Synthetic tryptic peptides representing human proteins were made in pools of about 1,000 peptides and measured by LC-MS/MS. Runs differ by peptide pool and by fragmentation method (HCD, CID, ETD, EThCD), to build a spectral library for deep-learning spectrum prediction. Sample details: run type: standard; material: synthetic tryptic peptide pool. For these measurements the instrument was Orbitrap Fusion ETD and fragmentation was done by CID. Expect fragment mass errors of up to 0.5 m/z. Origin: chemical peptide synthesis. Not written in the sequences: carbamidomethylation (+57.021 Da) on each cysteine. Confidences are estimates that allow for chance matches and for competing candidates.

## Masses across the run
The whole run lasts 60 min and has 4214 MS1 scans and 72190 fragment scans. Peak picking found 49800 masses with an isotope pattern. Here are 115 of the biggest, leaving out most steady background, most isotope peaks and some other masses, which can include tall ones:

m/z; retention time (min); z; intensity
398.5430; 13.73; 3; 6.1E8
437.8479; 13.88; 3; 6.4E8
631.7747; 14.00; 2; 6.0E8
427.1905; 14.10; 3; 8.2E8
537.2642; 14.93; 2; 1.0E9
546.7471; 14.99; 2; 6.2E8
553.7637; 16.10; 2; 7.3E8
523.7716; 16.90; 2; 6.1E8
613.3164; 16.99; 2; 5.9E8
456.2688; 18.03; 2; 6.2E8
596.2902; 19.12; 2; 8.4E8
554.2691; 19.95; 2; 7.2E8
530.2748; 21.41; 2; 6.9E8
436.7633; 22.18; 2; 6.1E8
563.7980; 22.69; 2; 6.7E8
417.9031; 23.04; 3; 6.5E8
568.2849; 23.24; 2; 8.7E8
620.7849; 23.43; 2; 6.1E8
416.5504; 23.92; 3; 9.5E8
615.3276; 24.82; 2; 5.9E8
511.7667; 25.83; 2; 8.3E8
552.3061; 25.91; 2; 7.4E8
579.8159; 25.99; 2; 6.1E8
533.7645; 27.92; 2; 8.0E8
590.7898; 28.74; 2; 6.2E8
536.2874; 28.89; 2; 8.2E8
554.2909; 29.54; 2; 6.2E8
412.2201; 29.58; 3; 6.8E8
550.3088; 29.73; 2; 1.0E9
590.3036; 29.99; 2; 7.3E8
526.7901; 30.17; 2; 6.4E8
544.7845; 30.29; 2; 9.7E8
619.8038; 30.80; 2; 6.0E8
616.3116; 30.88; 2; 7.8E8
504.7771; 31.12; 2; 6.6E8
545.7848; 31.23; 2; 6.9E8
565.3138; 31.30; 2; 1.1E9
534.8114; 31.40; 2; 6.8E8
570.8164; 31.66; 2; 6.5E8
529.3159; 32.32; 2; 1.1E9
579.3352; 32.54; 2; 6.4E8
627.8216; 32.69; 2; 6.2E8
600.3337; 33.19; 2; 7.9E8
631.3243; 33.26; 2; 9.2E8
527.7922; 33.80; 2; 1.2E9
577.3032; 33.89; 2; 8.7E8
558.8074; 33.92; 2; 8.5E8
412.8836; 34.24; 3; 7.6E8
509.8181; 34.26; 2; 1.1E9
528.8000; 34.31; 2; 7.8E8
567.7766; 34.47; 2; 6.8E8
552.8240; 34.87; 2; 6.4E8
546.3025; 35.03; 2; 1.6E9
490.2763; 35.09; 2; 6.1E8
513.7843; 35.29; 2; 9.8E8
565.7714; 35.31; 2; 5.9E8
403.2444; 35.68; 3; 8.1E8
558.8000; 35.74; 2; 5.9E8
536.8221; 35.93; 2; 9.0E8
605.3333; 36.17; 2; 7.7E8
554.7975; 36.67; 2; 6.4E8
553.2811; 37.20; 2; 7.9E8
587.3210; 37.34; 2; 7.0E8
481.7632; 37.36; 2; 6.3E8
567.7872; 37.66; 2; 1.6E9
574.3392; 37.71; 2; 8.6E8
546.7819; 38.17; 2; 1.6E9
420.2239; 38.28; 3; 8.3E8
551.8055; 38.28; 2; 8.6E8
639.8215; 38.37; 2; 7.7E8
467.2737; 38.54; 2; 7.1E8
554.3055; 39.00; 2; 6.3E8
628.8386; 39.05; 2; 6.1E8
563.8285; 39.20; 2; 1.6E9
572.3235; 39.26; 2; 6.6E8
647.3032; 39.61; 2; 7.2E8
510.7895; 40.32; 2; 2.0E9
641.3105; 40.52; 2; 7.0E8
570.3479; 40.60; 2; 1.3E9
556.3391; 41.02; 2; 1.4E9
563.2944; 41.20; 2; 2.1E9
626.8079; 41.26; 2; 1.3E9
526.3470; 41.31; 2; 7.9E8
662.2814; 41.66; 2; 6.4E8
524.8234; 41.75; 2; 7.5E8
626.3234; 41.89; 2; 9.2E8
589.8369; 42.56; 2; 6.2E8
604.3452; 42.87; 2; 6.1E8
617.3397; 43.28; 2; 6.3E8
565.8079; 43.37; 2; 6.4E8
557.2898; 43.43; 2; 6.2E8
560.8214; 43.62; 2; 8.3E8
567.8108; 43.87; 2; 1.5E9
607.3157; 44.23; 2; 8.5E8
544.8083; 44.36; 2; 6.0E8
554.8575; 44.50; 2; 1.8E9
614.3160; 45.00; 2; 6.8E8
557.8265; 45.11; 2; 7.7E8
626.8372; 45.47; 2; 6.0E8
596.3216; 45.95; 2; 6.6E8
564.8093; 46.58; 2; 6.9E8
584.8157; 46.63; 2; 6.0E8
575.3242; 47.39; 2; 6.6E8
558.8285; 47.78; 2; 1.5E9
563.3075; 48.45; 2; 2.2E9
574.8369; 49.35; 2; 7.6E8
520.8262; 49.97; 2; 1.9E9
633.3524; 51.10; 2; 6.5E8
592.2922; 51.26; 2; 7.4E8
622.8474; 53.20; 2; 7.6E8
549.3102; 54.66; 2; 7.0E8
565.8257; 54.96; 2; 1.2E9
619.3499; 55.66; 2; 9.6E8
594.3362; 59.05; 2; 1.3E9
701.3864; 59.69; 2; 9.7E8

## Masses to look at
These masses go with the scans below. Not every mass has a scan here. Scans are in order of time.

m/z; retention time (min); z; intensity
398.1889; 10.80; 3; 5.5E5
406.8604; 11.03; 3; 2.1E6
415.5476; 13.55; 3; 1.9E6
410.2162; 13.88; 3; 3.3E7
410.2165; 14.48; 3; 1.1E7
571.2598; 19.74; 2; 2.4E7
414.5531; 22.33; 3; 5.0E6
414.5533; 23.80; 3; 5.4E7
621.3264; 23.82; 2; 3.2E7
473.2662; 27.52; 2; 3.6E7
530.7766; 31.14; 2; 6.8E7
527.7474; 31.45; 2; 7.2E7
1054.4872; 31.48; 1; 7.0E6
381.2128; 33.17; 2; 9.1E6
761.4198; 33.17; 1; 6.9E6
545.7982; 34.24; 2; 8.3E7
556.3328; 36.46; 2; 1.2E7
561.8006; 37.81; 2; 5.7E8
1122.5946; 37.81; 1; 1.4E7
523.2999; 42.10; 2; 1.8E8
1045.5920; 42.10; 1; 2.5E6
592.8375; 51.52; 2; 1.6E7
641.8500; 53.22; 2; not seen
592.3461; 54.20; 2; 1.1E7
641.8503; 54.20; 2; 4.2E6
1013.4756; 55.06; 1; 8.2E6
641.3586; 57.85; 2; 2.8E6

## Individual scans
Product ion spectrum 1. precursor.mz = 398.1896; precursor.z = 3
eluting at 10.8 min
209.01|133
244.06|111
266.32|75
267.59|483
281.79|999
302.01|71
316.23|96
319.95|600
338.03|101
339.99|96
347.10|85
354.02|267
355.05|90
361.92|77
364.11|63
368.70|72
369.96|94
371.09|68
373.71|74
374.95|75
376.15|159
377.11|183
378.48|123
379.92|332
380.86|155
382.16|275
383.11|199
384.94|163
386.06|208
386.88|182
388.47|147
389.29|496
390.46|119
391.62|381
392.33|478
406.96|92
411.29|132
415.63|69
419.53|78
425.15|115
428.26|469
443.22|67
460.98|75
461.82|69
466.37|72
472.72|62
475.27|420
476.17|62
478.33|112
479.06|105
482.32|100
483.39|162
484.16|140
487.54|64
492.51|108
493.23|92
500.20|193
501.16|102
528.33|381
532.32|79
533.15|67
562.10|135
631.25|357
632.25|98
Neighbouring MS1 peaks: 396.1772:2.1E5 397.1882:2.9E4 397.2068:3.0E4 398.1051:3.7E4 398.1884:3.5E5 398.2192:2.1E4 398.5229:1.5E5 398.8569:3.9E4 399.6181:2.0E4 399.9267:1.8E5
Peaks accounted for: 281.79 (b5++), 392.33 (parent-H2O+++), 428.26 (y7++), 475.27 (b8++), 528.33 (y9++), 631.25 (y5), 500.20 (y4), 384.94 (y6++), 562.10 (b5), 209.01 (b2), 411.29 (b7++), 425.15 (b4), 244.06 (y2), 338.03 (b3), 632.25 (y5 isotope), 316.23 (y5++), 347.10 (b6++)
Suggested sequence: HAESHMQQPK
Conf.: secure, 99%

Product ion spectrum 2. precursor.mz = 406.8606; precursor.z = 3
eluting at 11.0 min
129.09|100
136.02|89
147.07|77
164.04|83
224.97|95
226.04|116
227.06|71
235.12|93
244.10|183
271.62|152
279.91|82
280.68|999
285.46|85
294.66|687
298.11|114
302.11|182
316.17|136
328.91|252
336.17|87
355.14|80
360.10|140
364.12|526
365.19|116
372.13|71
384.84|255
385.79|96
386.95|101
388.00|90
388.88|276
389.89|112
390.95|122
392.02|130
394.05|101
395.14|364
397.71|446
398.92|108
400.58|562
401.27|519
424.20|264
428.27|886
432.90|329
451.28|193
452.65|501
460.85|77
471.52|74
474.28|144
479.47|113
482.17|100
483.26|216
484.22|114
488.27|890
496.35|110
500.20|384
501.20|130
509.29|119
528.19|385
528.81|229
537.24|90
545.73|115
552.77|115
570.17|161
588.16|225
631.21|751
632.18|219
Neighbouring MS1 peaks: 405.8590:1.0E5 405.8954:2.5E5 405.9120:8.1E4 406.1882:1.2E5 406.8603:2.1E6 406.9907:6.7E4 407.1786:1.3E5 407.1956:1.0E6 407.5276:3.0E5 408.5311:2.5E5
Compared with scan 1, this peptide measures about 26.01 Da heavier. Recurring here: that scan's y2, y4, y5, y5++, y6++, y7++ and y9++. Shifted by that mass, divided by the ion's charge: scan 1's b2 to 235.12, b3 to 364.12, b5 to 588.16, b5++ to 294.66, b6++ to 360.10.
Peaks accounted for: 488.27 (b8++), 428.27 (y7++), 631.21 (y5), 294.66 (b5++), 364.12 (b3), 528.19 (y9++), 500.20 (y4), 424.20 (b7++), 384.84 (y6++), 588.16 (b5), 632.18 (y5 isotope), 244.10 (y2), 360.10 (b6++), 316.17 (y5++), 501.20 (y4 isotope), 226.04 (y2-H2O or b4++), 365.19 (b3 isotope), 482.17 (y4-H2O), 129.09 (y1-H2O), 235.12 (b2), 136.02 (a1), 164.04 (b1), 355.14 (y3-NH3), 147.07 (y1), 372.13 (y3)
Suggested sequence: [Delta:H(2)C(2)]-HAESHMQQPK
Conf.: probable, 90%

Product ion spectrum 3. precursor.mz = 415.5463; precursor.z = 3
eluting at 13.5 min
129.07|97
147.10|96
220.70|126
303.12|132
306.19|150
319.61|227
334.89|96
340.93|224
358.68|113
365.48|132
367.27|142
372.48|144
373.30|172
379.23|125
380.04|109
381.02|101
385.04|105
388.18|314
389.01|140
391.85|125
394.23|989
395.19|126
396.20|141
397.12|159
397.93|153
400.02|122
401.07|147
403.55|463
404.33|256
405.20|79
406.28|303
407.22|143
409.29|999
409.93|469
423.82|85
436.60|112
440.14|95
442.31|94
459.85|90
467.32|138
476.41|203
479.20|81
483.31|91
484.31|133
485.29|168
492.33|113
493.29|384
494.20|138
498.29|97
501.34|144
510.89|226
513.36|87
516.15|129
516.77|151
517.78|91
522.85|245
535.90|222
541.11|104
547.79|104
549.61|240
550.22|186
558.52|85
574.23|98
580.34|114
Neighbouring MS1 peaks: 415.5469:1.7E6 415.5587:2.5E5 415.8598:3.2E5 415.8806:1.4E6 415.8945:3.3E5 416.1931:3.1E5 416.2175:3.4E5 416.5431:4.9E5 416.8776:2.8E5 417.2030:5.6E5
Peaks accounted for: 409.93 (parent-H2O+++), 493.29 (b8++), 388.18 (b3-NH3), 373.30 (y3), 485.29 (y8++), 501.34 (y4), 492.33 (b4), 147.10 (y1)
Suggested sequence: M[Oxidation]KESDHQIIK
Conf.: probable, 95%

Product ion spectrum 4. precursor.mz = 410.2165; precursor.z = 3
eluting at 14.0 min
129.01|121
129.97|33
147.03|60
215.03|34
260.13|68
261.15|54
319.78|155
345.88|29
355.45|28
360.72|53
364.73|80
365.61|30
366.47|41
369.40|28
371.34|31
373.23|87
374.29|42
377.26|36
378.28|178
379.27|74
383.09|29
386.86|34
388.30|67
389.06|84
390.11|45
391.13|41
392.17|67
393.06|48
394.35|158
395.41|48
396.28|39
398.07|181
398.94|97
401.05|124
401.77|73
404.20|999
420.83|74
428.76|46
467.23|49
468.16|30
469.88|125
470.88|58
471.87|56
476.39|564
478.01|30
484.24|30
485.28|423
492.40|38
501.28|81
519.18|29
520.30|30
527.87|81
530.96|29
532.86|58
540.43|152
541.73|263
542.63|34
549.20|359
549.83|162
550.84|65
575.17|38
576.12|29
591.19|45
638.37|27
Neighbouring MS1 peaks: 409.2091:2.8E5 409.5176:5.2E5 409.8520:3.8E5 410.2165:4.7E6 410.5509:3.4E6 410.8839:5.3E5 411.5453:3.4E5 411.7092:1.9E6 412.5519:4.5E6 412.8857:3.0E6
Relative to scan 3, this peptide measures about 15.99 Da lighter. Recurring here: that scan's y1, y3 and y4.
Peaks accounted for: 404.20 (parent-H2O+++), 476.39 (b8-H2O++ or y8-H2O++), 485.28 (y8++ or b8++), 549.20 (y9++), 541.73 (b9++), 319.78 (y5++), 540.43 (y9-H2O++), 129.01 (y1-H2O), 373.23 (y3), 389.06 (b3), 501.28 (y4), 364.73 (b6++), 147.03 (y1), 591.19 (b5), 638.37 (y5)
Suggested sequence: MKESDHQIIK
Conf.: secure, 99%

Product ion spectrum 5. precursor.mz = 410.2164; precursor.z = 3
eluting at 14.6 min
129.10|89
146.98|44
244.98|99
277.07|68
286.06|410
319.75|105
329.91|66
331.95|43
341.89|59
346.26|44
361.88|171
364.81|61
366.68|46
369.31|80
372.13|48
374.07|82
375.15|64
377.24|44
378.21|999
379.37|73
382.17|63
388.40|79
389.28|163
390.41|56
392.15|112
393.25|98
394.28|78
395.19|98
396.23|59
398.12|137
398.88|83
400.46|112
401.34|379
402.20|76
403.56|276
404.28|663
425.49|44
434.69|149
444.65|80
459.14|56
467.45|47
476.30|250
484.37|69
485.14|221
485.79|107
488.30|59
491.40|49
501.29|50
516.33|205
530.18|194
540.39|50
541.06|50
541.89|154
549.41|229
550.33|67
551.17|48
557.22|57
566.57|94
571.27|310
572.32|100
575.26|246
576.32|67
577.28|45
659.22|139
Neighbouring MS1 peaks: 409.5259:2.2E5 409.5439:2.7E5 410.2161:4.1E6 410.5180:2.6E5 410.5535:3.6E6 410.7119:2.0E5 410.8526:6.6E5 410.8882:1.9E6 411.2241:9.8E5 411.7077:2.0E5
Same precursor as scan 4. Shared peaks include scan 4's b3, b6++, b9++, y1, y4, y5++ and y9++.
Peaks accounted for: 404.28 (parent-H2O+++), 549.41 (y9++), 485.14 (b8++ or y8++), 389.28 (b3), 541.89 (b9++), 319.75 (y5++), 129.10 (y1-H2O), 364.81 (b6++), 390.41 (b3 isotope), 501.29 (y4), 372.13 (b3-NH3), 377.24 (y6++), 146.98 (y1)
Suggested sequence: MKESDHQIIK
Conf.: secure, 99%

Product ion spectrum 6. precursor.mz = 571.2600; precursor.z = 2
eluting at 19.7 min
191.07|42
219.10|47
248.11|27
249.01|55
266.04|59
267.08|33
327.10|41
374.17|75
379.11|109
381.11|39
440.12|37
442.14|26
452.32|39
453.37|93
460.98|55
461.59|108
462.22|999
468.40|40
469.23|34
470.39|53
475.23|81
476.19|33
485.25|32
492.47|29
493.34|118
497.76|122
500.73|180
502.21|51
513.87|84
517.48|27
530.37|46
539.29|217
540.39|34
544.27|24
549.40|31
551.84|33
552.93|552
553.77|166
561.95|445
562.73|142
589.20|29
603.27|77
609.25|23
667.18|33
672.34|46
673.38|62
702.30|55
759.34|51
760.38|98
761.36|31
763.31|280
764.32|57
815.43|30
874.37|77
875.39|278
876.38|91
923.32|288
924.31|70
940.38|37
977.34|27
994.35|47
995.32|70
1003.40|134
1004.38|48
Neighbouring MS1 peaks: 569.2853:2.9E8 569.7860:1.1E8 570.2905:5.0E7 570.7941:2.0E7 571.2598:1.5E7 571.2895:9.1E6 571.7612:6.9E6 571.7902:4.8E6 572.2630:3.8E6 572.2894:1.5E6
Peaks accounted for: 462.22 (y8++), 561.95 (parent-H2O++), 923.32 (y8), 763.31 (y7), 539.29 (b4), 497.76 (y9++), 379.11 (b3), 453.37 (y8-H2O++), 475.23 (y5), 603.27 (y6), 374.17 (y4), 995.32 (b9), 924.31 (y8 isotope), 764.32 (y7 isotope), 994.35 (y9), 219.10 (b2), 191.07 (a2), 540.39 (b4 isotope), 476.19 (y5 isotope), 667.18 (b5)
Suggested sequence: FACCQTGGLK
Conf.: secure, 99%

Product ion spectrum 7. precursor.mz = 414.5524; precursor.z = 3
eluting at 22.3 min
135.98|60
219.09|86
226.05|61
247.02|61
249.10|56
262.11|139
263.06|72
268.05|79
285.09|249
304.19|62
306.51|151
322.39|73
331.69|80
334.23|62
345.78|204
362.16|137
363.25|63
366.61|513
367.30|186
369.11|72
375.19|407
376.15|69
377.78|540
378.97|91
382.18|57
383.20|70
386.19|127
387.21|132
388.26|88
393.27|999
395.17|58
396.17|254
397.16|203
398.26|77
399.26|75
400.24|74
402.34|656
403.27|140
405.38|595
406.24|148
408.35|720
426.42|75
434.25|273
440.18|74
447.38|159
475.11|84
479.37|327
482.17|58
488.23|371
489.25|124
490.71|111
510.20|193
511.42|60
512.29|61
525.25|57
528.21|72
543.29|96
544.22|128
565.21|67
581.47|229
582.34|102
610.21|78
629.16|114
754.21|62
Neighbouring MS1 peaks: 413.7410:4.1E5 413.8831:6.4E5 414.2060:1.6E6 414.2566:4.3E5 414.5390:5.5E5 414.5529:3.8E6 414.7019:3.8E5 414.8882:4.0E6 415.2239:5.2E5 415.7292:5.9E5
Peaks accounted for: 377.78 (b6++), 366.61 (y6++), 375.19 (y3), 488.23 (y4), 479.37 (y8++), 434.25 (b7++), 285.09 (b2), 510.20 (b4), 262.11 (y2), 489.25 (y4 isotope), 490.71 (b8++), 376.15 (y3 isotope), 754.21 (b6), 304.19 (b5++), 382.18 (b3)
Suggested sequence: FHPQPM[Oxidation]IISR
Conf.: secure, 99%

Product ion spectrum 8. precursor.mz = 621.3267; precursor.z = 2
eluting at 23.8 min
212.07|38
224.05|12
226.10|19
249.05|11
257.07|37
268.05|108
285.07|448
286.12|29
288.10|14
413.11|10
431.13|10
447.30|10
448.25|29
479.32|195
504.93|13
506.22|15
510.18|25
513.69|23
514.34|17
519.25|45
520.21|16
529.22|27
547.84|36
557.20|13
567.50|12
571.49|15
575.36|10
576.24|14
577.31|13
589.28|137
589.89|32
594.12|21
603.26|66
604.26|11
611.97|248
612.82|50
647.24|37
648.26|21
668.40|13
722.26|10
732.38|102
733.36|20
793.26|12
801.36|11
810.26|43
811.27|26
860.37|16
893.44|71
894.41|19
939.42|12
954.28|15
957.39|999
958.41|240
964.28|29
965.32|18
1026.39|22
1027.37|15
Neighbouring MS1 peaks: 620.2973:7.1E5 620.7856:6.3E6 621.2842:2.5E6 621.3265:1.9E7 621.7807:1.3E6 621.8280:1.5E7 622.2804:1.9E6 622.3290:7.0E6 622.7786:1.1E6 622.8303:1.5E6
The same neutral mass as scan 7, at another charge. The peaks in common include that scan's b2, b4 and y8++.
Peaks accounted for: 957.39 (y8), 285.07 (b2), 611.97 (parent-H2O++), 958.41 (y8 isotope), 479.32 (y8++), 589.28 (b5-H2O), 268.05 (b2-NH3), 732.38 (y6), 257.07 (a2), 547.84 (y9++), 510.18 (b4), 733.36 (y6 isotope)
Suggested sequence: FHPQPM[Oxidation]IISR
Conf.: probable, 90%

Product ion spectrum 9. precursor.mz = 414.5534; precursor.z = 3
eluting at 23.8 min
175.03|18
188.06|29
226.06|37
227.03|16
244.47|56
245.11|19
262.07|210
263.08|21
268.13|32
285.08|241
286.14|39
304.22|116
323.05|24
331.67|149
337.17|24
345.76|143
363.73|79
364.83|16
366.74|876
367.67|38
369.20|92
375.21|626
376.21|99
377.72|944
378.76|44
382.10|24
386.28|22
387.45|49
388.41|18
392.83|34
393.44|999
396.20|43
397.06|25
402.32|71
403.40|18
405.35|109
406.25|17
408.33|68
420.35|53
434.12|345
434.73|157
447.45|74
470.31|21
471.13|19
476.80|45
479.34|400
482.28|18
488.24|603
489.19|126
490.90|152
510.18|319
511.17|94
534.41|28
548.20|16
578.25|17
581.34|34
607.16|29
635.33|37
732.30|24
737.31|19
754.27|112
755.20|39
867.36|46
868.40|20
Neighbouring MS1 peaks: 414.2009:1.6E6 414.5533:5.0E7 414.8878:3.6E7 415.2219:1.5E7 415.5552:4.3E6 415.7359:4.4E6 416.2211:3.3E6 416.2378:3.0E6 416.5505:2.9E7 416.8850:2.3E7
Same neutral mass as scan 8, in a different charge state and at about the same time. Shared peaks include scan 8's b2, b4, y6 and y8++.
Peaks accounted for: 377.72 (b6++), 366.74 (y6++), 375.21 (y3), 488.24 (y4), 479.34 (y8++), 434.12 (b7++), 510.18 (b4), 285.08 (b2), 262.07 (y2), 490.90 (b8++), 489.19 (y4 isotope), 304.22 (b5++), 754.27 (b6), 376.21 (y3 isotope), 511.17 (b4 isotope), 867.36 (b7), 755.20 (b6 isotope), 635.33 (y5), 607.16 (b5), 188.06 (y3++), 534.41 (b9++), 732.30 (y6), 382.10 (b3), 868.40 (b7 isotope), 175.03 (y1)
Suggested sequence: FHPQPM[Oxidation]IISR
Conf.: secure, 99%

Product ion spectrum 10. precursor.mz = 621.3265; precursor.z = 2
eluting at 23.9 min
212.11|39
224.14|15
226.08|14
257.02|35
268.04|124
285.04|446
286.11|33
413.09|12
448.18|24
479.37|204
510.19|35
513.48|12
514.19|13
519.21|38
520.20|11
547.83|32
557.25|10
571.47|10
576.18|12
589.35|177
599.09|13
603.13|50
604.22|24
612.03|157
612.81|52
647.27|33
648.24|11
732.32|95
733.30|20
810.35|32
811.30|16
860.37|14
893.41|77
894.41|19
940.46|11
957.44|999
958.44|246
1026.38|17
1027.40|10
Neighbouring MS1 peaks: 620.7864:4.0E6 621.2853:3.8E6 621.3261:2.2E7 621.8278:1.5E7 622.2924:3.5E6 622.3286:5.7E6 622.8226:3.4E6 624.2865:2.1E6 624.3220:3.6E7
The same neutral mass as scan 9, in a different charge state and at about the same time. Recurring here: that scan's b2, b4, y6 and y8++.
Peaks accounted for: 957.44 (y8), 285.04 (b2), 958.44 (y8 isotope), 479.37 (y8++), 589.35 (b5-H2O), 612.03 (parent-H2O++), 268.04 (b2-NH3), 732.32 (y6), 510.19 (b4), 257.02 (a2), 547.83 (y9++), 733.30 (y6 isotope)
Suggested sequence: FHPQPM[Oxidation]IISR
Conf.: probable, 90%

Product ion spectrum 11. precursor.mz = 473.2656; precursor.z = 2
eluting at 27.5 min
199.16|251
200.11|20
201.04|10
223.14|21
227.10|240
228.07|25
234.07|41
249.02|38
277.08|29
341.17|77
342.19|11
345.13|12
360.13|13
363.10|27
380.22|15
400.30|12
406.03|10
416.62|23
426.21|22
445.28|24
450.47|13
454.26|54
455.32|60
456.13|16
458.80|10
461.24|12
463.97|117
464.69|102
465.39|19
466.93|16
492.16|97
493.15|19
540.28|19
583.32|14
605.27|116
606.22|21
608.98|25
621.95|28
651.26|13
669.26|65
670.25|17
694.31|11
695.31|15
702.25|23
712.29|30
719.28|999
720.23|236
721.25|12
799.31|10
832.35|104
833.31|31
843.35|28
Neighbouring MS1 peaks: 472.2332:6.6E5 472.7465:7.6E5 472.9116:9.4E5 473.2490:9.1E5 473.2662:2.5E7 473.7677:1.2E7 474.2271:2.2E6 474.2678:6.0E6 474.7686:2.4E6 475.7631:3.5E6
Peaks accounted for: 719.28 (y6), 199.16 (a2), 227.10 (b2), 720.23 (y6 isotope), 463.97 (parent-H2O++), 605.27 (y5), 832.35 (y7), 492.16 (y4), 341.17 (b3), 454.26 (b4), 234.07 (y2), 833.31 (y7 isotope), 712.29 (b6), 363.10 (y3), 702.25 (y6-NH3), 416.62 (y7++), 426.21 (a4), 606.22 (y5 isotope), 493.15 (y4 isotope)
Suggested sequence: ILNLEESK
Conf.: secure, 99%

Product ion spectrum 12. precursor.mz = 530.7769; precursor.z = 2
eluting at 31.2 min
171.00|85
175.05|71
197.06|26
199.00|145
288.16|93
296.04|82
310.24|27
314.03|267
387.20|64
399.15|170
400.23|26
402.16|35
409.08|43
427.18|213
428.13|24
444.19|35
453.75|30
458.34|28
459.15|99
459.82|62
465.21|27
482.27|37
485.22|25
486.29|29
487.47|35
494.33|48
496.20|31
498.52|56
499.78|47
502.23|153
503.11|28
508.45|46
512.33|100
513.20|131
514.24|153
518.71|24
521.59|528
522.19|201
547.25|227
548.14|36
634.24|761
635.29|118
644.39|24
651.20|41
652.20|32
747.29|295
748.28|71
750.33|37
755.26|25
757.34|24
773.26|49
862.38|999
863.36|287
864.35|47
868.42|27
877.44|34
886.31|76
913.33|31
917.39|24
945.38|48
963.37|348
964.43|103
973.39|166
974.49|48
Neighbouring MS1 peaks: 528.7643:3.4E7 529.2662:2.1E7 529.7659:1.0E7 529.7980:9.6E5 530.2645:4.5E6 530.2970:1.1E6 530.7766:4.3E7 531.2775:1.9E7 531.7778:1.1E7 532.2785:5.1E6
Peaks accounted for: 862.38 (y7), 634.24 (y5), 521.59 (parent-H2O++), 963.37 (y8), 747.29 (y6), 863.36 (y7 isotope), 314.03 (b3), 547.25 (y4), 427.18 (b4), 399.15 (a4), 514.24 (b5), 199.00 (b2), 635.29 (y5 isotope), 964.43 (y8 isotope), 288.16 (y2), 171.00 (a2), 296.04 (b3-H2O), 886.31 (b8), 175.05 (y1), 748.28 (y6 isotope), 387.20 (y3), 773.26 (b7), 945.38 (y8-H2O), 409.08 (b4-H2O), 482.27 (y8++), 548.14 (y4 isotope), 496.20 (b5-H2O), 868.42 (b8-H2O), 755.26 (b7-H2O), 428.13 (b4 isotope)
Suggested sequence: PTDLSCVIR
Conf.: secure, 99%

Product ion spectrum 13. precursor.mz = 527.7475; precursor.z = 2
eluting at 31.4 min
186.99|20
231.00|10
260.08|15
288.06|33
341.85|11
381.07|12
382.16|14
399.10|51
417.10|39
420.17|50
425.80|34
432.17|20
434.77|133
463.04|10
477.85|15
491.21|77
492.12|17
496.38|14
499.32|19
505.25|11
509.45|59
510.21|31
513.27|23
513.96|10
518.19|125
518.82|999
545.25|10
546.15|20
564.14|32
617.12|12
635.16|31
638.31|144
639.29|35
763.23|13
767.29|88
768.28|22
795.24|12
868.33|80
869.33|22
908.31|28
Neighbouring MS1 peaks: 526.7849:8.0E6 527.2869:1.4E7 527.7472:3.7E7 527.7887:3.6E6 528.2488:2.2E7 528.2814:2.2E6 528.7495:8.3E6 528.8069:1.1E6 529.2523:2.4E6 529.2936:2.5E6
Peaks accounted for: 518.82 (parent-H2O++), 638.31 (y5), 434.77 (y7++), 767.29 (y6), 868.33 (y7), 491.21 (y4), 399.10 (b4-H2O), 420.17 (y3), 417.10 (b4), 639.29 (y5 isotope), 425.80 (y7-H2O++), 288.06 (b3), 564.14 (b5), 635.16 (b6), 908.31 (b8), 869.33 (y7 isotope), 768.28 (y6 isotope), 186.99 (b2), 492.12 (y4 isotope), 795.24 (b7)
Suggested sequence: DATEFACLK
Conf.: secure, 99%

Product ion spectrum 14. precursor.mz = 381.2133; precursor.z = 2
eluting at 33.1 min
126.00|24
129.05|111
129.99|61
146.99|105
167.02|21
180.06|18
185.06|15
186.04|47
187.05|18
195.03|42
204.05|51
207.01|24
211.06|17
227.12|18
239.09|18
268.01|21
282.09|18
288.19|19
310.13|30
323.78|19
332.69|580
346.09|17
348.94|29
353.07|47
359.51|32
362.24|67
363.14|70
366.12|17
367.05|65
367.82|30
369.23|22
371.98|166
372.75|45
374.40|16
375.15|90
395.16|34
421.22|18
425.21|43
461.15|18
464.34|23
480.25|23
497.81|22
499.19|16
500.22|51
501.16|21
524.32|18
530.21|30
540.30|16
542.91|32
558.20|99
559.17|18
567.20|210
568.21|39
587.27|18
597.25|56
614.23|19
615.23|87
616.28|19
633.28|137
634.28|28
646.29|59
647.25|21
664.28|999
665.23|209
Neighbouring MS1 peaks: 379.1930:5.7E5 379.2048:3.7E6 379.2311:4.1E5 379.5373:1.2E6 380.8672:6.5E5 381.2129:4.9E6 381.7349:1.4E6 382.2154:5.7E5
Peaks accounted for: 664.28 (y6), 332.69 (y6++), 567.20 (y5), 665.23 (y6 isotope), 371.98 (parent-H2O++), 129.05 (y1-H2O), 146.99 (y1), 558.20 (b5), 615.23 (b6), 367.05 (y3), 646.29 (y6-H2O), 597.25 (b6-H2O), 204.05 (y2), 186.04 (y2-H2O), 195.03 (b2), 568.21 (y5 isotope), 395.16 (b4), 530.21 (a5), 480.25 (y4), 167.02 (a2), 616.28 (b6 isotope), 559.17 (b5 isotope)
Suggested sequence: PPSLYGK
Conf.: secure, 99%

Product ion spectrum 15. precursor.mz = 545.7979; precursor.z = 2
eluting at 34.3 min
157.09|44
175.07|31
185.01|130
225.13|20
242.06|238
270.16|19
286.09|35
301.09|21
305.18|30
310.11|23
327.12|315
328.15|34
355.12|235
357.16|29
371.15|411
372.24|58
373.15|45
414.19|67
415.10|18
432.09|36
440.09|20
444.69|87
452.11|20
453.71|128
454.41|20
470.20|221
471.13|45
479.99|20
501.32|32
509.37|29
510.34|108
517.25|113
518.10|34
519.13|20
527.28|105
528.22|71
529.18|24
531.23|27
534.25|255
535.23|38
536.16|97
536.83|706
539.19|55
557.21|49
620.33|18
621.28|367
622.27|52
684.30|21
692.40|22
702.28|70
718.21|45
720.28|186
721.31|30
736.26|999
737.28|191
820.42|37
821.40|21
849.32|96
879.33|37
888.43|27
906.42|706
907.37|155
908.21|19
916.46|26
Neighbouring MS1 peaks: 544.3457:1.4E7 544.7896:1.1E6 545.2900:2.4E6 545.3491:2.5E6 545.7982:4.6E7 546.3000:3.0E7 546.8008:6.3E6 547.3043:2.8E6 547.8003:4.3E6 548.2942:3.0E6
Peaks accounted for: 736.26 (y6), 906.42 (y8), 536.83 (parent-H2O++), 371.15 (y3), 621.28 (y5), 327.12 (a4), 534.25 (y4), 242.06 (b3), 355.12 (b4), 470.20 (b5), 737.28 (y6 isotope), 720.28 (b7), 907.37 (y8 isotope), 185.01 (b2), 453.71 (y8++), 517.25 (y4-NH3), 510.34 (y9++), 849.32 (y7), 444.69 (y8-H2O++), 702.28 (b7-H2O), 372.24 (y3 isotope), 539.19 (b6-H2O), 622.27 (y5 isotope), 557.21 (b6), 471.13 (b5 isotope), 718.21 (y6-H2O), 535.23 (y4 isotope), 518.10 (y4-NH3 isotope), 175.07 (y1), 721.31 (b7 isotope), 916.46 (b9), 452.11 (b5-H2O)
Suggested sequence: ALGLDSYPVR
Conf.: secure, 99%

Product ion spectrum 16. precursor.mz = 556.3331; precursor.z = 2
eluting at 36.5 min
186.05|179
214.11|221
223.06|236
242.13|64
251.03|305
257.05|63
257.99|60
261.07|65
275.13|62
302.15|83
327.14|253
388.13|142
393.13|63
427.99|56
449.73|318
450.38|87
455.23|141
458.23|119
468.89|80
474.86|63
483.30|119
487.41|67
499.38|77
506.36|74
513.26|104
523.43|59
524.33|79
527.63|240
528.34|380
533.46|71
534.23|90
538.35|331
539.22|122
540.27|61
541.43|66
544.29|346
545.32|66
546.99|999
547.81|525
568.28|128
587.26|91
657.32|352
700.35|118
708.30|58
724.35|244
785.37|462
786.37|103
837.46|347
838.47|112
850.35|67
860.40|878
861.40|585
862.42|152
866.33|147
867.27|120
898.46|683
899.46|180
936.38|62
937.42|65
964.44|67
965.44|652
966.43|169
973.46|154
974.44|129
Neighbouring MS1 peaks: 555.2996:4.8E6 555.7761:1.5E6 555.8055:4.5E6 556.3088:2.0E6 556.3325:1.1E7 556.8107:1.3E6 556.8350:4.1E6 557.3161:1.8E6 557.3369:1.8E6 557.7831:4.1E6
Peaks accounted for: 546.99 (parent-H2O++), 898.46 (y7), 965.44 (b8), 785.37 (y6), 657.32 (y5), 837.46 (b7), 544.29 (y4), 449.73 (y7++), 327.14 (b3), 724.35 (b6), 214.11 (b2), 899.46 (y7 isotope), 186.05 (a2), 966.43 (b8 isotope), 388.13 (y3), 455.23 (b4), 568.28 (b5), 483.30 (b8++), 838.47 (b7 isotope), 786.37 (y6 isotope), 499.38 (y8++), 545.32 (y4 isotope), 393.13 (y6++), 257.05 (y2-H2O), 275.13 (y2)
Suggested sequence: NVLQLRLQQ
Conf.: secure, 99%

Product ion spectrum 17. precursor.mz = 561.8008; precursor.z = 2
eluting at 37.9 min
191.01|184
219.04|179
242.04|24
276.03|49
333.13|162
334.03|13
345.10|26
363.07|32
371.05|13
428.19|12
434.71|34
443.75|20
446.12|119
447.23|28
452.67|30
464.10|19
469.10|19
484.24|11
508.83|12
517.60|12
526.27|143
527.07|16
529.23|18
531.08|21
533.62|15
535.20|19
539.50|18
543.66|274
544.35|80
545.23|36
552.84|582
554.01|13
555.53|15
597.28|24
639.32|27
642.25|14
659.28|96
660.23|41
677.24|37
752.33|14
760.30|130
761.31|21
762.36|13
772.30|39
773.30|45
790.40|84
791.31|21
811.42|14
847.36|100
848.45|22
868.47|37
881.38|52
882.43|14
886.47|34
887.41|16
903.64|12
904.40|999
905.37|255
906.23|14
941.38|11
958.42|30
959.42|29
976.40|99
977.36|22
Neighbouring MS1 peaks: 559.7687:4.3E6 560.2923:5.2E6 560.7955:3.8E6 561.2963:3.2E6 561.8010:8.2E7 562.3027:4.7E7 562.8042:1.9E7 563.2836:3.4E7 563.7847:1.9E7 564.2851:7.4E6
Peaks accounted for: 904.40 (y8), 552.84 (parent-H2O++), 905.37 (y8 isotope), 191.01 (a2), 219.04 (b2), 333.13 (y2), 526.27 (y9++), 760.30 (y6), 446.12 (y3 or b5-H2O), 847.36 (y7), 976.40 (b9), 659.28 (y5), 790.40 (b8), 276.03 (b3), 773.30 (b8-NH3), 772.30 (b8-H2O), 677.24 (b7), 545.23 (y4), 886.47 (y8-H2O), 363.07 (b4), 452.67 (y8++), 958.42 (b9-H2O), 345.10 (b4-H2O), 977.36 (b9 isotope), 848.45 (y7 isotope), 761.31 (y6 isotope), 791.31 (b8 isotope)
Suggested sequence: AFGSTNVLWK
Conf.: secure, 99%

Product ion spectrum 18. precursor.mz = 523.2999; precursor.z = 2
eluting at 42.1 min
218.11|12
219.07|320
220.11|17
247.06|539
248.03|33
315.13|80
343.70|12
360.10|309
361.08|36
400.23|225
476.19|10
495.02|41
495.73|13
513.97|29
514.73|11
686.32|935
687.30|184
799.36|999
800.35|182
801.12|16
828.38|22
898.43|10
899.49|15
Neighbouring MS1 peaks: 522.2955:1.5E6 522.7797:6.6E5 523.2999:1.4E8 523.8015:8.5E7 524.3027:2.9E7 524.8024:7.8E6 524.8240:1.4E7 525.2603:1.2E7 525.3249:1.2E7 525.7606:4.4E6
Peaks accounted for: 799.36 (y7), 686.32 (y6), 247.06 (b2), 219.07 (a2), 360.10 (b3), 400.23 (y7++), 687.30 (y6 isotope), 800.35 (y7 isotope), 361.08 (b3 isotope), 828.38 (b7), 899.49 (b8), 218.11 (y2)
Suggested sequence: FVLPLEEAK
Conf.: secure, 99%

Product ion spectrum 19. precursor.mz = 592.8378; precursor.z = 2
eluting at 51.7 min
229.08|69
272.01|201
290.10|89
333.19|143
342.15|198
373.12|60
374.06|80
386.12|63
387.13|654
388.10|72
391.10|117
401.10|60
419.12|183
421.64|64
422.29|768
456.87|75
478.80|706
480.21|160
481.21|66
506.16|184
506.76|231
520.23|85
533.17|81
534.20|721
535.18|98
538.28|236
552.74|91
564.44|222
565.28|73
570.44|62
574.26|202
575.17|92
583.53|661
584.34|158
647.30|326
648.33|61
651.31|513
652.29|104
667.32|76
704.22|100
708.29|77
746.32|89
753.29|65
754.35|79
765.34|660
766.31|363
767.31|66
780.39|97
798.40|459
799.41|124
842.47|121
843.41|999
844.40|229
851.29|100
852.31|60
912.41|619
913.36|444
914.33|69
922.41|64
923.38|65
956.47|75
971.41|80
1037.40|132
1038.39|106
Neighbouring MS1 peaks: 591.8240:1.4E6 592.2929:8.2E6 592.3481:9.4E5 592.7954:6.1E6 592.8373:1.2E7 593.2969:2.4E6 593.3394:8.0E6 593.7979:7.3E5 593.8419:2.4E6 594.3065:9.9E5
Peaks accounted for: 843.41 (y7), 422.29 (y7++), 534.20 (y4), 478.80 (y8++), 583.53 (parent-H2O++), 387.13 (y3), 651.31 (b6), 798.40 (b7), 647.30 (y5), 538.28 (b5), 844.40 (y7 isotope), 272.01 (y2-H2O), 342.15 (b3), 799.41 (b7 isotope), 652.29 (b6 isotope), 535.18 (y4 isotope), 780.39 (b7-H2O), 746.32 (y6), 290.10 (y2), 520.23 (b5-H2O), 956.47 (y8), 388.10 (y3 isotope), 229.08 (b2), 648.33 (y5 isotope)
Suggested sequence: LDLPVLFPN[Deamidated]R
Conf.: probable, 95%

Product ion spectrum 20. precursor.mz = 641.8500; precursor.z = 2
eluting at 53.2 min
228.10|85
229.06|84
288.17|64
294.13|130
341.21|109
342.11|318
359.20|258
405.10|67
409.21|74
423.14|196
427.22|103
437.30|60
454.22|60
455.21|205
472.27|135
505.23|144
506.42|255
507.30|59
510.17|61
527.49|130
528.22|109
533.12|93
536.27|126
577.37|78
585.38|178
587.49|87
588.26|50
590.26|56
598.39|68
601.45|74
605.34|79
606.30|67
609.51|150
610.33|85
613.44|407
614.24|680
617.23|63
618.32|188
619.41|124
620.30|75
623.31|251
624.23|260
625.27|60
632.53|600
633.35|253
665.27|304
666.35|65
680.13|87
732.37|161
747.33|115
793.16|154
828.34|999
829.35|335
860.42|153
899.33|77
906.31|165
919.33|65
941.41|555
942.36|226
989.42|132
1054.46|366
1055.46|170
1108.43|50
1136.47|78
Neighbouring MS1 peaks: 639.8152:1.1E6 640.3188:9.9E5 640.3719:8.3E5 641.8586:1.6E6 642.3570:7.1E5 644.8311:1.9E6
Peaks accounted for: 828.34 (y6), 632.53 (parent-H2O++), 941.41 (y7), 1054.46 (y8), 829.35 (y6 isotope), 342.11 (b3), 665.27 (y5), 942.36 (y7 isotope), 455.21 (b4), 423.14 (y3), 618.32 (b5), 585.38 (y9++), 1055.46 (y8 isotope), 860.42 (b7), 989.42 (b8), 294.13 (y2), 536.27 (y4), 747.33 (b6), 528.22 (y8++), 427.22 (a4), 229.06 (b2), 1136.47 (b9), 405.10 (y3-H2O), 666.35 (y5 isotope), 437.30 (b4-H2O), 590.26 (a5), 1108.43 (a9)
Suggested sequence: LN[Deamidated]ILYELEFK
Conf.: probable, 95%

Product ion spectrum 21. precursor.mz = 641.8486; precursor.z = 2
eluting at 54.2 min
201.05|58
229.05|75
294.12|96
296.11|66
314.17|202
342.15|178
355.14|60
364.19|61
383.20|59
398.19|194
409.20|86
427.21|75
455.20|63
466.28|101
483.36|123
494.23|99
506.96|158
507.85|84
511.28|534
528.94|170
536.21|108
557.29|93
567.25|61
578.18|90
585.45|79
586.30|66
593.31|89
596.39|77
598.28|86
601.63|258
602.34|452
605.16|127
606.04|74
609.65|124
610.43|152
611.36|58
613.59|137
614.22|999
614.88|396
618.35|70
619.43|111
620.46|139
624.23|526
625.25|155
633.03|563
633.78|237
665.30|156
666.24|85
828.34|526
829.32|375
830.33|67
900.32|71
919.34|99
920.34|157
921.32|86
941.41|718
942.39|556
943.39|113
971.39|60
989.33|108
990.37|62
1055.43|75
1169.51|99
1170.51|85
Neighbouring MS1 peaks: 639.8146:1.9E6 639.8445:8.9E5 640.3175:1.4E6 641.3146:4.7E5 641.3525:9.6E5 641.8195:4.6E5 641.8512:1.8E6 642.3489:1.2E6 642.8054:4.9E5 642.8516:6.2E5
The same precursor as scan 20. Shared peaks include that scan's b5, b8, y2, y4, y5, y6, y7 and y9++.
Peaks accounted for: 941.41 (y7), 633.03 (parent-H2O++), 828.34 (y6), 314.17 (a3), 342.15 (b3), 665.30 (y5), 536.21 (y4), 989.33 (b8), 1169.51 (y9), 294.12 (y2), 1170.51 (y9 isotope), 666.24 (y5 isotope), 585.45 (y9++), 229.05 (b2), 427.21 (a4), 618.35 (b5), 455.20 (b4), 990.37 (b8 isotope), 971.39 (b8-H2O), 201.05 (a2)
Suggested sequence: LN[Deamidated]ILYELEFK
Conf.: secure, 98%

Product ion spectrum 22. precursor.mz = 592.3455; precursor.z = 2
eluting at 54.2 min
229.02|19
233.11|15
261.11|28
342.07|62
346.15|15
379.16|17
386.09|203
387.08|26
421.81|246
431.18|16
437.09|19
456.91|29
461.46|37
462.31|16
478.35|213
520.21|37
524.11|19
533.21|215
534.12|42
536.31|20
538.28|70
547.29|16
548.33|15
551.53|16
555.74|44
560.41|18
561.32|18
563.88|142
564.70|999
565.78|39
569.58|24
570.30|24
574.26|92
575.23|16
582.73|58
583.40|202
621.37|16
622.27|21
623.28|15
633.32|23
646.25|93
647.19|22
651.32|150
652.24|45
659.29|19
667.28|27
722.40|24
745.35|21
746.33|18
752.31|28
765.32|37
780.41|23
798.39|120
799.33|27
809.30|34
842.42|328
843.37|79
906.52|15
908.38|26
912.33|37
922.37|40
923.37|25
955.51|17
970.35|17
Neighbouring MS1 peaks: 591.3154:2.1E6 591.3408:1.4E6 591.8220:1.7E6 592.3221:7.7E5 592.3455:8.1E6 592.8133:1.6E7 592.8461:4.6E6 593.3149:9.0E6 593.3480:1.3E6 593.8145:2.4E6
Against scan 19, this peptide measures about 0.98 Da lighter. Shared peaks include that scan's b3, b5, b6, b7, y7++ and y8++.
Peaks accounted for: 842.42 (y7), 421.81 (y7++), 533.21 (y4), 478.35 (y8++), 386.09 (y3), 583.40 (parent-H2O++), 651.32 (b6), 798.39 (b7), 646.25 (y5), 843.37 (y7 isotope), 538.28 (b5), 342.07 (b3), 652.24 (b6 isotope), 534.12 (y4 isotope), 520.21 (b5-H2O), 799.33 (b7 isotope), 387.08 (y3 isotope), 780.41 (b7-H2O), 633.32 (b6-H2O), 647.19 (y5 isotope), 745.35 (y6)
Suggested sequence: LDLPVLFPNR
Conf.: secure, 99%

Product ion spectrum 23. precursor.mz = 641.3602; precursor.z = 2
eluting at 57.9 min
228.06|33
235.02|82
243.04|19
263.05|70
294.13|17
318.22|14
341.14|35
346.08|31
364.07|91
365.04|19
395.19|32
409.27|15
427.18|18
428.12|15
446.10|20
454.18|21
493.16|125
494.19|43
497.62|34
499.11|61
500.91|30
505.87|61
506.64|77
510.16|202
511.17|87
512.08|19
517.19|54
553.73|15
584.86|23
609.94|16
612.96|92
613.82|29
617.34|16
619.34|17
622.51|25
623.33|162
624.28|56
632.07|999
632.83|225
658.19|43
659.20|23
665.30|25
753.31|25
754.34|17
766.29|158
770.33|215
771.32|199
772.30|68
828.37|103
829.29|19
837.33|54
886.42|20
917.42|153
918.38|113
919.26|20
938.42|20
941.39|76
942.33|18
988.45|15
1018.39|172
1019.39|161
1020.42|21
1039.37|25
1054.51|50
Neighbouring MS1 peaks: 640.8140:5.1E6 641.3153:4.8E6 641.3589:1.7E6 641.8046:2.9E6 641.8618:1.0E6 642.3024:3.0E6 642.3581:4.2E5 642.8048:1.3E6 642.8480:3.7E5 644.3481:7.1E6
Against scan 21, the neutral mass is about 0.98 Da lighter. Recurring here: scan 21's y5, y6 and y7.
Peaks accounted for: 632.07 (parent-H2O++), 828.37 (y6), 941.39 (y7), 1054.51 (y8), 341.14 (b3), 228.06 (b2), 665.30 (y5), 584.86 (y9++), 454.18 (b4), 829.29 (y6 isotope), 942.33 (y7 isotope)
Suggested sequence: LNILYELEFK
Conf.: secure, 98%

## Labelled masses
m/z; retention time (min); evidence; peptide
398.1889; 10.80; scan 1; HAESHMQQPK
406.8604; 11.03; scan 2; [Delta:H(2)C(2)]-HAESHMQQPK
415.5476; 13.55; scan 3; M[Oxidation]KESDHQIIK
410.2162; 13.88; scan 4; MKESDHQIIK
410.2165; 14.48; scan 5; MKESDHQIIK
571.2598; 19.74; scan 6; FACCQTGGLK
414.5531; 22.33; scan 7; FHPQPM[Oxidation]IISR
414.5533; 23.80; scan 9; FHPQPM[Oxidation]IISR
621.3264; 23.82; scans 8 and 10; FHPQPM[Oxidation]IISR
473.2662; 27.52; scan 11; ILNLEESK
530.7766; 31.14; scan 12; PTDLSCVIR
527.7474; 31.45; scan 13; DATEFACLK
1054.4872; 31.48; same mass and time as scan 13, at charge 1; DATEFACLK
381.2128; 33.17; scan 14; PPSLYGK
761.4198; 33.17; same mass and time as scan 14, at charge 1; PPSLYGK
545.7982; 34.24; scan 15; ALGLDSYPVR
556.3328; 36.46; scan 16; NVLQLRLQQ
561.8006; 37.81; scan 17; AFGSTNVLWK
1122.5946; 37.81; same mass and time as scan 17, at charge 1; AFGSTNVLWK
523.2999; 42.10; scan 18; FVLPLEEAK
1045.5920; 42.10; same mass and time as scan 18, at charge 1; FVLPLEEAK
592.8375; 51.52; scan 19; LDLPVLFPN[Deamidated]R
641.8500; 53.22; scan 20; LN[Deamidated]ILYELEFK
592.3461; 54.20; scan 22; LDLPVLFPNR
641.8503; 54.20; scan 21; LN[Deamidated]ILYELEFK
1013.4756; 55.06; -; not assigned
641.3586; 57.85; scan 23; LNILYELEFK